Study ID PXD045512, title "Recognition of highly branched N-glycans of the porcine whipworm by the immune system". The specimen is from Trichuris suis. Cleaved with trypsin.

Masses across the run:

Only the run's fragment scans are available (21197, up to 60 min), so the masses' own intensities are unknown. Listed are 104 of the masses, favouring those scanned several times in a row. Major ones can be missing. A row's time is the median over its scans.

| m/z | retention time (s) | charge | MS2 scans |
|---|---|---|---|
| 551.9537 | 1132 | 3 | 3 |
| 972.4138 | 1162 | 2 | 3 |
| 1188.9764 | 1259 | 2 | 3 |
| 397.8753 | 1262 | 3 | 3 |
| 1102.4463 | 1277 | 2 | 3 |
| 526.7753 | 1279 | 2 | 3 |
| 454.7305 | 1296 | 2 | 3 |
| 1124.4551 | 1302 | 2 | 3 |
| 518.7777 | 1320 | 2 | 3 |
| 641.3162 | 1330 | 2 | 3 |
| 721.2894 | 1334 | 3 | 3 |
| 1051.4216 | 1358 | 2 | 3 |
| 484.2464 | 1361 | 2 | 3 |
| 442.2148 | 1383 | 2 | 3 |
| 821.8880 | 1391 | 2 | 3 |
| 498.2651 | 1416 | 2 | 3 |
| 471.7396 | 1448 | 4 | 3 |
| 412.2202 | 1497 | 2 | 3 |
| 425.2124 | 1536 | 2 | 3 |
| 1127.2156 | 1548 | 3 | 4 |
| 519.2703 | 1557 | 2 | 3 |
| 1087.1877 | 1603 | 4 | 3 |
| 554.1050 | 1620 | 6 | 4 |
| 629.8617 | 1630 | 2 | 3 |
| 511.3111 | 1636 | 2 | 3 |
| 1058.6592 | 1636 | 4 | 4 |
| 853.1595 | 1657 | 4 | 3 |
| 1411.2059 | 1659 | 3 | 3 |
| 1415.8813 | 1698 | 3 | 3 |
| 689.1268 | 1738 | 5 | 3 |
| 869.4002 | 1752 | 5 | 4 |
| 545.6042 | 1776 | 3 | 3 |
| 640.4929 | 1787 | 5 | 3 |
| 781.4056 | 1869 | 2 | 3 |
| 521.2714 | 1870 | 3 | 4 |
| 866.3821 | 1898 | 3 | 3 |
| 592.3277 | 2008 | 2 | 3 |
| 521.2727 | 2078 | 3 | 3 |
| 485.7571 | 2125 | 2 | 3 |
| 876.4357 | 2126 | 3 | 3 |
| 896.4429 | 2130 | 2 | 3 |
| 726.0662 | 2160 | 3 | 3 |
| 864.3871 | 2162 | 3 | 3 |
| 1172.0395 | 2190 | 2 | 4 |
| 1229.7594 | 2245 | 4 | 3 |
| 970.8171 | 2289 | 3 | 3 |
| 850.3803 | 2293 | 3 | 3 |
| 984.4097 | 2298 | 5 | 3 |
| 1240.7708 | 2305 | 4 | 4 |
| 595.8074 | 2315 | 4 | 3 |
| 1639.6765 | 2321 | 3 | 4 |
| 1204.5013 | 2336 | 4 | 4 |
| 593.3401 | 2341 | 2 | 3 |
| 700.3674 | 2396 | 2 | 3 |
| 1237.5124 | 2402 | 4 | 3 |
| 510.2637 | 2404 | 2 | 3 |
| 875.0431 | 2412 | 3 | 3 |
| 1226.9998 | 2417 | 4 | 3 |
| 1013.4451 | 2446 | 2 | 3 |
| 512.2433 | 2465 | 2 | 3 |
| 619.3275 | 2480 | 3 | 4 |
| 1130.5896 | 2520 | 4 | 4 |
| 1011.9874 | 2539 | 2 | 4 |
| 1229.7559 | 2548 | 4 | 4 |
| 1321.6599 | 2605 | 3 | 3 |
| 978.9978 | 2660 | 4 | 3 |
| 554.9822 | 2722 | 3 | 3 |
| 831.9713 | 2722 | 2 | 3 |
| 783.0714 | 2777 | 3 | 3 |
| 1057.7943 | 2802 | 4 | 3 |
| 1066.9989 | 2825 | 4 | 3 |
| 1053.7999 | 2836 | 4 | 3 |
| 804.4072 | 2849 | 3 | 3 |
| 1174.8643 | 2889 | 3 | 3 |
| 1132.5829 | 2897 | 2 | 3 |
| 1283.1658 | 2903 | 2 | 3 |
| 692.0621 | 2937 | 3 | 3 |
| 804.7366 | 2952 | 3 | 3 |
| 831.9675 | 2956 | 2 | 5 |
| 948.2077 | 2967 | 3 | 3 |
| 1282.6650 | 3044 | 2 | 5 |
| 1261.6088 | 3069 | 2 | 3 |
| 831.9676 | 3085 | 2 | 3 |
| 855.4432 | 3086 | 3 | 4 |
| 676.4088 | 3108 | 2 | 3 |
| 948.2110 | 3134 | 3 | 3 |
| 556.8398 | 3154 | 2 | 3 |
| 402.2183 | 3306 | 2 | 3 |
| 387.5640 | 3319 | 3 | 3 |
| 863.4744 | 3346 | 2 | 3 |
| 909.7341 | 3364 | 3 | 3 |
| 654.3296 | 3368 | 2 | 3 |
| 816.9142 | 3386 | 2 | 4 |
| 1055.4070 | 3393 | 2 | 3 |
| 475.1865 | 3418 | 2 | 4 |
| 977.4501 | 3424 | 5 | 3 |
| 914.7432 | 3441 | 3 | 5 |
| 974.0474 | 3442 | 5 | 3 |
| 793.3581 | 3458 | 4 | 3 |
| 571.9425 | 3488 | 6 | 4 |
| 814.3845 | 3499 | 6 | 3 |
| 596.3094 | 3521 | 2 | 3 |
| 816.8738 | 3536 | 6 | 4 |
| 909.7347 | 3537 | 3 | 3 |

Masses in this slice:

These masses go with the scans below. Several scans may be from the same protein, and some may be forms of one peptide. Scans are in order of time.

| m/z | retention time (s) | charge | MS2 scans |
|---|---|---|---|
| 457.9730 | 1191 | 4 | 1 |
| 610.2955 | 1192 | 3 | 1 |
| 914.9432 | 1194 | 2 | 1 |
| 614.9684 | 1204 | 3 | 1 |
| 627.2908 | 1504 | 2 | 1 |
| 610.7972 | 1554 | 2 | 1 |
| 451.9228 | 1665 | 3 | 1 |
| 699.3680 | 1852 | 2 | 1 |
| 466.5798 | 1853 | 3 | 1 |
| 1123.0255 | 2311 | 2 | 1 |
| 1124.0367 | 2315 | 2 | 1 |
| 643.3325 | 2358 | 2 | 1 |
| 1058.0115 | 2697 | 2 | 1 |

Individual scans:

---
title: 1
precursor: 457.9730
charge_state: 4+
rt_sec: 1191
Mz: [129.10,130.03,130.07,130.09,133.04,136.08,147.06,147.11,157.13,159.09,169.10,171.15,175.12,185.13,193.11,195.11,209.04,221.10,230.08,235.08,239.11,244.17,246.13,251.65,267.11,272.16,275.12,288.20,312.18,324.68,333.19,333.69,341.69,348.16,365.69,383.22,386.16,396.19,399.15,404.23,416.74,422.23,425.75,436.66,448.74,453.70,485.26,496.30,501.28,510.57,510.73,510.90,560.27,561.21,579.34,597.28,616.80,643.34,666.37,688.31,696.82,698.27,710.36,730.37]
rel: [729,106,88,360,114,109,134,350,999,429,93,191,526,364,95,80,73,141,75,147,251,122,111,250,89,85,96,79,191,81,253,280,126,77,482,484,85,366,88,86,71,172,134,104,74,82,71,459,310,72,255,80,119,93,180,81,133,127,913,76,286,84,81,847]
Peptide call: VVTHC(+57.02)IVNDSSDNGRR, probability 99%
Protein: Abnormal cell migration protein 18-like fibronectin type I domain-containing protein (M513_12532, A0A085MX87)
Fragment assignments:
130.09 → y3(3+)
133.04 → C(cam) immonium
171.15 → a2
175.12 → y1
251.65 → y4(2+)
396.19 → y7(2+)
399.15 → int THC(+57.02)
453.70 → y8(2+)
485.26 → y4-NH3
510.57 → y13(3+)
510.73 → y9(2+)
510.90 → y13(3+) M+1
560.27 → y10(2+)
597.28 → b5
616.80 → y11(2+)
688.31 → y12-NH3(2+)
696.82 → y12(2+)
710.36 → b6
Likely also present: ALSM(+15.99)IAHR (2+), giving b2 185.13, b3 272.16, y2 312.18, y3 383.22, y4 496.30, y5 643.34, y6 730.37

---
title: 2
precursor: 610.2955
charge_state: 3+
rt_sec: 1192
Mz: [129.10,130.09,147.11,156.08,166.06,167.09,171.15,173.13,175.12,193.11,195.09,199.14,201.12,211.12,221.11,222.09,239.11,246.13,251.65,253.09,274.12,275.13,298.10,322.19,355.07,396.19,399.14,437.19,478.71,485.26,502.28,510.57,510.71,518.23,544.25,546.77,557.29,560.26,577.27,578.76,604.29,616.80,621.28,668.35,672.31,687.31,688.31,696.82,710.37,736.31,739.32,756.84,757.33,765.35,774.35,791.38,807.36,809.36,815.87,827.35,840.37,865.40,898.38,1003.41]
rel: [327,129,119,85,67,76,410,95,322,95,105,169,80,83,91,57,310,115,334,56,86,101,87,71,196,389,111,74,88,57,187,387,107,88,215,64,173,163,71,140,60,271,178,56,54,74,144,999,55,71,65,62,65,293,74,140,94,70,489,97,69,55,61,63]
The same neutral mass as scan 1, at another charge and at about the same time. Shared peaks include that scan's b6, y1, y4(2+), y7(2+), y10(2+), y11(2+), y12(2+) and y13(3+).
Peptide call: VVTHC(+57.02)IVNDSSDNGRR, probability 99%
Protein: Abnormal cell migration protein 18-like fibronectin type I domain-containing protein (M513_12532, A0A085MX87)
Fragment assignments:
171.15 → a2
173.13 → int VT-CO
175.12 → y1
199.14 → b2
201.12 → int VT
211.12 → int TH-CO
221.11 → int TH-H2O
239.11 → int TH
246.13 → int C(+57.02)I-CO
251.65 → y4(2+)
274.12 → int C(+57.02)I
298.10 → int HC(+57.02)
396.19 → y7(2+)
399.14 → int THC(+57.02)
485.26 → y4-NH3
502.28 → y4
510.57 → y13(3+)
544.25 → y14(3+)
560.26 → y10(2+)
577.27 → y15(3+)
604.29 → p-H2O(3+)
616.80 → y11(2+)
688.31 → y12-NH3(2+)
696.82 → y12(2+)
710.37 → b6
756.84 → y13-NH3(2+)
757.33 → y13-NH3(2+) M+1
765.35 → y13(2+)
774.35 → y7-NH3
791.38 → y7
807.36 → y14-NH3(2+)
815.87 → y14(2+)
1003.41 → y9-NH3

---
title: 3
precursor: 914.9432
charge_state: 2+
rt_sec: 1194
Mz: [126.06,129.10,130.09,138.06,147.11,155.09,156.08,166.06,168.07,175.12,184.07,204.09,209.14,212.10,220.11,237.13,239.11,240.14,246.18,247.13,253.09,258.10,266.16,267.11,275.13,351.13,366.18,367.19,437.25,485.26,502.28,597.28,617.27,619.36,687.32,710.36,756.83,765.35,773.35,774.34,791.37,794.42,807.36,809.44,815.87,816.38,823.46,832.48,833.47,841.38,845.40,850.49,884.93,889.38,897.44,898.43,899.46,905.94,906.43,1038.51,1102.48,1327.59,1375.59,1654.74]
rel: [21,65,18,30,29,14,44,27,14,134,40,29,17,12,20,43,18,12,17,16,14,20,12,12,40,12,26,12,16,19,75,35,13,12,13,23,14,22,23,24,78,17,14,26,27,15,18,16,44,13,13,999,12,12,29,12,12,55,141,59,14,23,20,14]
Same neutral mass as scan 2, at another charge and at about the same time. The peaks in common include that scan's b6, y1, y4, y7, y13(2+) and y14(2+).
Peptide call: VVTHC(+57.02)IVNDSSDNGRR, probability 99%
Protein: Abnormal cell migration protein 18-like fibronectin type I domain-containing protein (M513_12532, A0A085MX87)
Fragment assignments:
175.12 → y1
437.25 → b4
485.26 → y4-NH3
502.28 → y4
597.28 → b5
687.32 → y6-NH3
710.36 → b6
756.83 → y13-NH3(2+)
765.35 → y13(2+)
774.34 → y7-NH3
791.37 → y7
807.36 → y14-NH3(2+)
809.44 → b7
815.87 → y14(2+)
889.38 → y8-NH3
905.94 → p-H2O(2+)
906.43 → p-NH3(2+)
1038.51 → b9
1102.48 → y10-NH3
1327.59 → b12
1375.59 → y12-NH3
1654.74 → b15

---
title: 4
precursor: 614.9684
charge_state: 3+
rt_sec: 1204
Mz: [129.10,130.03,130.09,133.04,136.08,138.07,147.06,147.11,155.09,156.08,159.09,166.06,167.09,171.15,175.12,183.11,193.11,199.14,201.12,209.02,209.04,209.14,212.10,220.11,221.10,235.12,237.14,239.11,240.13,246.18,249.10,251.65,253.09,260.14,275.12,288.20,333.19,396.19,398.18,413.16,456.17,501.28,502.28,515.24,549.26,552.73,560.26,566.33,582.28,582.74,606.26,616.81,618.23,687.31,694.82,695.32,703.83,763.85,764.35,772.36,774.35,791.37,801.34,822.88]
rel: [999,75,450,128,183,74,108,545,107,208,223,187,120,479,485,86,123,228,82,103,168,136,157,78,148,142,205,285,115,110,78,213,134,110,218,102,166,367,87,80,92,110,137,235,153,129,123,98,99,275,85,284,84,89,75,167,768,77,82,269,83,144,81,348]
Compared with scan 3, the neutral mass is about 14.01 Da heavier. The peaks in common include that scan's y1, y4 and y7. Moved by the same mass, divided by the ion's charge: scan 3's y13(2+) to 772.36, y14(2+) to 822.88.
Peptide call: VVTHC(+71.04)IVNDSSDNGRR, probability 90%
Protein: Abnormal cell migration protein 18-like fibronectin type I domain-containing protein (M513_12532, A0A085MX87)
Fragment assignments:
171.15 → a2
175.12 → y1
199.14 → b2
251.65 → y4(2+)
396.19 → y7(2+)
502.28 → y4
515.24 → y13(3+)
560.26 → y10(2+)
616.81 → y11(2+)
694.82 → y12-H2O(2+)
695.32 → y12-NH3(2+)
703.83 → y12(2+)
772.36 → y13(2+)
774.35 → y7-NH3
791.37 → y7
822.88 → y14(2+)

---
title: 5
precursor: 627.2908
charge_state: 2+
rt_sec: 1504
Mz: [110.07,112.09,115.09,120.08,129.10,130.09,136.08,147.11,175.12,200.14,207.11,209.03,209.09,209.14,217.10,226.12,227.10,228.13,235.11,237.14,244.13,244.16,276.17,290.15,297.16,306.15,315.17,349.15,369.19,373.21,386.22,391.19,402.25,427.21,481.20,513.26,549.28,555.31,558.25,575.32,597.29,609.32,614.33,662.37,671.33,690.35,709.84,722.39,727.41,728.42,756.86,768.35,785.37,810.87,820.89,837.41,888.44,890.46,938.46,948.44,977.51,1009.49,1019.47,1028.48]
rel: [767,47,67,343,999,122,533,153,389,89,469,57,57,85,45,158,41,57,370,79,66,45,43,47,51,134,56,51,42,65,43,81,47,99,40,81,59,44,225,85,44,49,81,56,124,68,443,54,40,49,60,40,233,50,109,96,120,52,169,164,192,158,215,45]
Peptide call: AYAYNIMHDR, probability 99%
Protein: Sodium / potassium ATPase beta chain (M514_09211, A0A085NLA7)
Fragment assignments:
110.07 → H immonium
112.09 → R-NH3 immonium
136.08 → Y immonium
175.12 → y1
200.14 → int NI-CO
207.11 → a2
217.10 → b2-H2O
228.13 → int NI
235.11 → b2
290.15 → y2
306.15 → b3
349.15 → int AYN
427.21 → y3
558.25 → y4
671.33 → y5
785.37 → y6
948.44 → y7
1019.47 → y8
Likely also present: DKATFDEIASR (2+), giving b2 244.13, b3 315.17, y5 575.32, y6 690.35, y7 837.41, y8 938.46, y9 1009.49

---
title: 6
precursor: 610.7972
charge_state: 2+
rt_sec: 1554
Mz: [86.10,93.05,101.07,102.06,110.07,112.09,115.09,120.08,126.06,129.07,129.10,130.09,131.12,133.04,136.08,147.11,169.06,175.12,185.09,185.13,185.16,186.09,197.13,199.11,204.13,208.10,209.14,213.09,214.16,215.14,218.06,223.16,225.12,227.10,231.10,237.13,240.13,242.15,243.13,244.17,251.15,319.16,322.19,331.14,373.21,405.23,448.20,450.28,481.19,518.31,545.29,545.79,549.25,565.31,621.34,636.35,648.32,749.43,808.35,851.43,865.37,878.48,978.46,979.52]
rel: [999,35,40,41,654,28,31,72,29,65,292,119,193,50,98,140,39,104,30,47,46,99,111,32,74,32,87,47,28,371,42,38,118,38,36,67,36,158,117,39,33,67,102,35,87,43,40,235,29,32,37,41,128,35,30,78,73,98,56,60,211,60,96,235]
Peptide call: EIIGC(+57.02)VTEDGK, probability 99%
Protein: Abnormal cell migration protein 18-like fibronectin type I domain-containing protein (M513_12532, A0A085MX87)
Fragment assignments:
86.10 → L/I immonium
102.06 → a1
129.10 → y1-H2O
130.09 → y1-NH3
133.04 → C(cam) immonium
147.11 → y1
204.13 → y2
215.14 → a2
225.12 → b2-H2O
243.13 → b2
319.16 → y3
331.14 → int IGC(+57.02)
448.20 → y4
549.25 → y5
648.32 → y6
808.35 → y7
865.37 → y8
978.46 → y9
Likely also present: LQTELADFRK (2+), giving b2 242.15, y3 450.28, y5 636.35, y6 749.43, y7 878.48, y8 979.52

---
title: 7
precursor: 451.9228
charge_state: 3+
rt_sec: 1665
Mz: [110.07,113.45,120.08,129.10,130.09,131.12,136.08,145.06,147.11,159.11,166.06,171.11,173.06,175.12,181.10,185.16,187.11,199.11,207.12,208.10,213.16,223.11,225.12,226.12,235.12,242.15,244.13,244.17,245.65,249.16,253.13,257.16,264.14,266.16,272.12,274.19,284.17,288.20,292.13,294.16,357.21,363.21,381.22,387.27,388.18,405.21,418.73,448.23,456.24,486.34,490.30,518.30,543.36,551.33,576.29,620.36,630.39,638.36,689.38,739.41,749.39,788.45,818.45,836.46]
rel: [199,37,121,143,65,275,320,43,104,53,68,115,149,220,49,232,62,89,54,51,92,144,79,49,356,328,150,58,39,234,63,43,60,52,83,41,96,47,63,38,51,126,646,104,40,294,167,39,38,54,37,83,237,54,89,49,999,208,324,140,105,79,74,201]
Peptide call: LQYIPTSGIPHK, probability 99%
Protein: Sodium / potassium ATPase beta chain (M514_09211, A0A085NLA7)
Fragment assignments:
110.07 → H immonium
129.10 → y1-H2O
130.09 → y1-NH3
136.08 → Y immonium
147.11 → y1
225.12 → b2-NH3
242.15 → b2
266.16 → y2-H2O
284.17 → y2
363.21 → y3-H2O
381.22 → y3
388.18 → b3-NH3
405.21 → b3
418.73 → y8(2+)
456.24 → int PTSGI
490.30 → a4
518.30 → b4
551.33 → y5
620.36 → y6-H2O
638.36 → y6
739.41 → y7
818.45 → y8-H2O
836.46 → y8

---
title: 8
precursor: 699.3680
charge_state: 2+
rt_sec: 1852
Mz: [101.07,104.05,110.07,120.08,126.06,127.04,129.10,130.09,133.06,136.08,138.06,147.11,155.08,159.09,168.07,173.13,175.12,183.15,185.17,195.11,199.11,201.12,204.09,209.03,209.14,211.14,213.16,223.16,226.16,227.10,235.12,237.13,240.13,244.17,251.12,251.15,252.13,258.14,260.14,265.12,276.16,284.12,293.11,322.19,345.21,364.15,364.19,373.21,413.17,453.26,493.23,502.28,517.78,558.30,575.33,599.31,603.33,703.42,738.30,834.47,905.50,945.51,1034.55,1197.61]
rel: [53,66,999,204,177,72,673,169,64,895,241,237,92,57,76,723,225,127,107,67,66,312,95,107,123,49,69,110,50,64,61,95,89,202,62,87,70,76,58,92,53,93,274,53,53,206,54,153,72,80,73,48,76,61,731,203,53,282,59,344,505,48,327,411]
Peptide call: SIYEAMKPFGVR, probability 99%
Protein: Abnormal cell migration protein 18-like fibronectin type I domain-containing protein (M513_12532, A0A085MX87)
Fragment assignments:
104.05 → M immonium
120.08 → F immonium
136.08 → Y immonium
173.13 → a2
175.12 → y1
201.12 → b2
226.16 → int KP
260.14 → int MK
265.12 → int YE-CO
293.11 → int YE
364.19 → b3
453.26 → y8(2+)
493.23 → b4
517.78 → y9(2+)
558.30 → y5-NH3
575.33 → y5
599.31 → y10(2+)
703.42 → y6
834.47 → y7
905.50 → y8
1034.55 → y9
1197.61 → y10

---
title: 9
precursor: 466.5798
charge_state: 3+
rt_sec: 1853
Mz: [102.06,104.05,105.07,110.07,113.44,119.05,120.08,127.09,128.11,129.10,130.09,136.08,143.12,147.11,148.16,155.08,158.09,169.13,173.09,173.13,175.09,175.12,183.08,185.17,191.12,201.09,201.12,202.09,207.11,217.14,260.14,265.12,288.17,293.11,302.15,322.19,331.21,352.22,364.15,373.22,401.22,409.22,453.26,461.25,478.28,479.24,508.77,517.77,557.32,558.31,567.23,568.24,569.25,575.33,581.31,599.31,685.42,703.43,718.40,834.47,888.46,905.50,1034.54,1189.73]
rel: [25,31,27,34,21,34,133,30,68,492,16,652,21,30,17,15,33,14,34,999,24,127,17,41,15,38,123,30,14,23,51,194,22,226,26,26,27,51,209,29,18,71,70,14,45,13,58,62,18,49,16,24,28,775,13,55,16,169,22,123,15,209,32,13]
The same neutral mass as scan 8, at another charge and at about the same time. The peaks in common include that scan's y5, y6, y7, y8, y8(2+), y9, y9(2+) and y10(2+).
Peptide call: SIYEAMKPFGVR, probability 99%
Protein: Abnormal cell migration protein 18-like fibronectin type I domain-containing protein (M513_12532, A0A085MX87)
Fragment assignments:
102.06 → E immonium
104.05 → M immonium
120.08 → F immonium
136.08 → Y immonium
158.09 → y1-NH3
173.09 → int EA-CO
173.13 → a2
175.12 → y1
183.08 → int EA-H2O
201.09 → int EA
201.12 → b2
260.14 → int MK
265.12 → int YE-CO
288.17 → y5(2+)
293.11 → int YE
302.15 → int PFG
331.21 → y3
352.22 → y6(2+)
364.15 → int YEA
373.22 → int KPF
401.22 → int PFGV
409.22 → y7-NH3(2+)
453.26 → y8(2+)
461.25 → y4-NH3
478.28 → y4
508.77 → y9-H2O(2+)
517.77 → y9(2+)
558.31 → y5-NH3
575.33 → y5
599.31 → y10(2+)
703.43 → y6
834.47 → y7
905.50 → y8
1034.54 → y9

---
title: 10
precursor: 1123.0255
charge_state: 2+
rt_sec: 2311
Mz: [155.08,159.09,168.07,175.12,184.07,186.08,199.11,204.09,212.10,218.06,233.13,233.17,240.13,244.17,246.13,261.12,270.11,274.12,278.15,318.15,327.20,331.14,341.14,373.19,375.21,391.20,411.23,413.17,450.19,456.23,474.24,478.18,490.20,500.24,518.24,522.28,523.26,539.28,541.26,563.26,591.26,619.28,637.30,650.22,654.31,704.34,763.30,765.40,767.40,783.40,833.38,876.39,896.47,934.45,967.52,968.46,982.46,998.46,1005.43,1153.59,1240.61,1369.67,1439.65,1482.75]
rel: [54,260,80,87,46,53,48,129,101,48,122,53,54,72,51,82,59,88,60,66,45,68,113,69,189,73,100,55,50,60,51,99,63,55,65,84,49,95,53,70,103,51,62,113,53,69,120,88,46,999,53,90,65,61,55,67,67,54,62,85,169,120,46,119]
Peptide call: GDPYGC(+57.02)ILESGEAIPFGATYK, probability 99%
Protein: Abnormal cell migration protein 18-like fibronectin type I domain-containing protein (M513_12532, A0A085MX87)
Fragment assignments:
218.06 → int GC(+57.02)
233.13 → int PY-CO
246.13 → int C(+57.02)I-CO
261.12 → int PY
270.11 → b3
274.12 → int C(+57.02)I
318.15 → int PYG
331.14 → int GC(+57.02)I
373.19 → int PFGA
411.23 → y3
474.24 → int PFGAT
478.18 → int PYGC(+57.02)
490.20 → b5
539.28 → y5
591.26 → int PYGC(+57.02)I
637.30 → int PFGATY
650.22 → b6
704.34 → int PYGC(+57.02)IL
763.30 → b7
765.40 → y7-H2O
783.40 → y7
876.39 → b8
896.47 → y8
967.52 → y9
1005.43 → b9
1153.59 → y11
1240.61 → y12
1369.67 → y13
1482.75 → y14

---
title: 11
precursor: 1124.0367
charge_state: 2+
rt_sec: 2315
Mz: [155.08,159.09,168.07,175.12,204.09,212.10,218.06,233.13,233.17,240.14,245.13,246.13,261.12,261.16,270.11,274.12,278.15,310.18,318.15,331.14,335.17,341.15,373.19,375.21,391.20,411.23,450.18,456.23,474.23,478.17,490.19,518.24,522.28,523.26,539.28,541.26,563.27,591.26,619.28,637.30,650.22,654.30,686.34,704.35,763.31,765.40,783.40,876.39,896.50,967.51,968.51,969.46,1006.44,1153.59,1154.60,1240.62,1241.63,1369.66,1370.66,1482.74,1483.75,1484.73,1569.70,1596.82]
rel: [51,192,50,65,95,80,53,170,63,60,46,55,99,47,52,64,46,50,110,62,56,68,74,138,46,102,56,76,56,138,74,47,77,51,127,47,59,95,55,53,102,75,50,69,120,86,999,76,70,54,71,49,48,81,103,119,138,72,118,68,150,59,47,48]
Peptide call: GDPYGC(+57.02)ILESGEAIPFGATYK as its M+2 isotope, probability 99%
Protein: Abnormal cell migration protein 18-like fibronectin type I domain-containing protein (M513_12532, A0A085MX87)
Fragment assignments:
270.11 → b3
310.18 → y2
318.15 → int PYG
331.14 → int GC(+57.02)I
373.19 → int PFGA
474.23 → int PFGAT
478.17 → int PYGC(+57.02)
490.19 → b5
539.28 → y5
591.26 → int PYGC(+57.02)I
637.30 → int PFGATY
650.22 → b6
763.31 → b7
783.40 → y7
876.39 → b8
1153.59 → y11
1154.60 → y11 M+1
1240.62 → y12
1241.63 → y12 M+1
1369.66 → y13
1370.66 → y13 M+1
1482.74 → y14
1483.75 → y14 M+1

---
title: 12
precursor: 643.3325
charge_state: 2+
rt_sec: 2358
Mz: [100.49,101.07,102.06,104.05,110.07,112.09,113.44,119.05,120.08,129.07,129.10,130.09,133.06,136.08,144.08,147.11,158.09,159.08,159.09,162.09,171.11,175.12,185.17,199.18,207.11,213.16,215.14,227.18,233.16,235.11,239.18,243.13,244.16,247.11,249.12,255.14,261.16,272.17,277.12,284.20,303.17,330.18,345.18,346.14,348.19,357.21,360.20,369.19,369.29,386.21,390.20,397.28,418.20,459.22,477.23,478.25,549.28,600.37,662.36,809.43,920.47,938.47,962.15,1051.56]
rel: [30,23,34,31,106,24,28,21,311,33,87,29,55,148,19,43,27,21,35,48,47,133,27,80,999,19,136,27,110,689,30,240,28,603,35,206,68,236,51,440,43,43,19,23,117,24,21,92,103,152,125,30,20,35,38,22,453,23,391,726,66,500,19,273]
Peptide call: SFLEFLYNPR, probability 99%
Protein: Sodium / potassium ATPase beta chain (M514_09211, A0A085NLA7)
Fragment assignments:
102.06 → E immonium
112.09 → R-NH3 immonium
120.08 → F immonium
136.08 → Y immonium
158.09 → y1-NH3
175.12 → y1
207.11 → a2
215.14 → int LE-CO
233.16 → int FL-CO
235.11 → b2
243.13 → int LE
249.12 → int EF-CO
255.14 → y2-NH3
261.16 → int FL
272.17 → y2
277.12 → int EF
330.18 → b3-H2O
348.19 → b3
369.19 → y3-NH3
386.21 → y3
390.20 → int FLE
459.22 → b4-H2O
477.23 → b4
549.28 → y4
662.36 → y5
809.43 → y6
920.47 → y7-H2O
938.47 → y7
1051.56 → y8

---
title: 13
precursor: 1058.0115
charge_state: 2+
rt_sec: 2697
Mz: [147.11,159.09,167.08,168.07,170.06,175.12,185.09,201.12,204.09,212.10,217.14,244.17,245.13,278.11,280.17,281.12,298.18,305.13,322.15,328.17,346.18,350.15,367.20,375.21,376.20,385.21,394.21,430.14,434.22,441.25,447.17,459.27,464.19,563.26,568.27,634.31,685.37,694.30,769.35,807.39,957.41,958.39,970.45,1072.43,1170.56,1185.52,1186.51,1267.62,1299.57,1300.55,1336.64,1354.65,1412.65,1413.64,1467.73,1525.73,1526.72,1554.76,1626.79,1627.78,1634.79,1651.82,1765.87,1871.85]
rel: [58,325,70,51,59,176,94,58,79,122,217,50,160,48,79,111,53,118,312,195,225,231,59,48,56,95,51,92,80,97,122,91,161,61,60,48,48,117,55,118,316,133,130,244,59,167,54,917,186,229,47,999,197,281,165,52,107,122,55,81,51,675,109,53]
Peptide call: WYNPSISPLSYLMEC(+57.02)VR, probability 90%
Protein: Abnormal cell migration protein 18-like fibronectin type I domain-containing protein (M513_12532, A0A085MX87)
Fragment assignments:
159.09 → W immonium
167.08 → int PS-H2O
175.12 → y1
185.09 → int PS
201.12 → int SI
212.10 → int NP
217.14 → int LM-CO
245.13 → int LM
278.11 → int YN
280.17 → int PSI-H2O
298.18 → int PSI
322.15 → a2
350.15 → b2
385.21 → int PSIS
434.22 → y3
447.17 → b3-NH3
464.19 → b3
563.26 → y4
634.31 → y10(2+)
694.30 → y5
807.39 → y6
970.45 → y7
1170.56 → y9
1267.62 → y10
1336.64 → y11-H2O
1354.65 → y11
1467.73 → y12
1554.76 → y13
1634.79 → y14-NH3
1651.82 → y14
1765.87 → y15

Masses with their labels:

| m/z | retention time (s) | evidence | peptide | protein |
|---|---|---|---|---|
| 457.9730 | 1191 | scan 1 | VVTHC(+57.02)IVNDSSDNGRR | Abnormal cell migration protein 18-like fibronectin type I domain-containing protein (A0A085MX87) |
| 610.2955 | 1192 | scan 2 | VVTHC(+57.02)IVNDSSDNGRR | Abnormal cell migration protein 18-like fibronectin type I domain-containing protein (A0A085MX87) |
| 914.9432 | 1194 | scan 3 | VVTHC(+57.02)IVNDSSDNGRR | Abnormal cell migration protein 18-like fibronectin type I domain-containing protein (A0A085MX87) |
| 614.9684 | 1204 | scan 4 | VVTHC(+71.04)IVNDSSDNGRR | Abnormal cell migration protein 18-like fibronectin type I domain-containing protein (A0A085MX87) |
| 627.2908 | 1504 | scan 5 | AYAYNIMHDR | Sodium / potassium ATPase beta chain (A0A085NLA7) |
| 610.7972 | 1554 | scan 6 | EIIGC(+57.02)VTEDGK | Abnormal cell migration protein 18-like fibronectin type I domain-containing protein (A0A085MX87) |
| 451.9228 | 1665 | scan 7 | LQYIPTSGIPHK | Sodium / potassium ATPase beta chain (A0A085NLA7) |
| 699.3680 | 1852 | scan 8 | SIYEAMKPFGVR | Abnormal cell migration protein 18-like fibronectin type I domain-containing protein (A0A085MX87) |
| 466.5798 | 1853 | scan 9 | SIYEAMKPFGVR | Abnormal cell migration protein 18-like fibronectin type I domain-containing protein (A0A085MX87) |
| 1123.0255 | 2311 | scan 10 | GDPYGC(+57.02)ILESGEAIPFGATYK | Abnormal cell migration protein 18-like fibronectin type I domain-containing protein (A0A085MX87) |
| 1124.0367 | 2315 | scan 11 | GDPYGC(+57.02)ILESGEAIPFGATYK as its M+2 isotope | Abnormal cell migration protein 18-like fibronectin type I domain-containing protein (A0A085MX87) |
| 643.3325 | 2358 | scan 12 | SFLEFLYNPR | Sodium / potassium ATPase beta chain (A0A085NLA7) |
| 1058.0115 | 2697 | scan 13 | WYNPSISPLSYLMEC(+57.02)VR | Abnormal cell migration protein 18-like fibronectin type I domain-containing protein (A0A085MX87) |

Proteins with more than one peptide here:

- Scans 1, 2, 3, 4, 6, 8, 9, 10, 11 and 13: 5 peptides of Abnormal cell migration protein 18-like fibronectin type I domain-containing protein (M513_12532, A0A085MX87). These scans cover residues 52-72, 201-211, 259-275, 283-298 and 336-347 of its 349 residues.
- Scans 5, 7 and 12: 3 peptides of Sodium / potassium ATPase beta chain (M514_09211, A0A085NLA7). These scans cover residues 24-33, 238-249 and 290-299 of its 316 residues.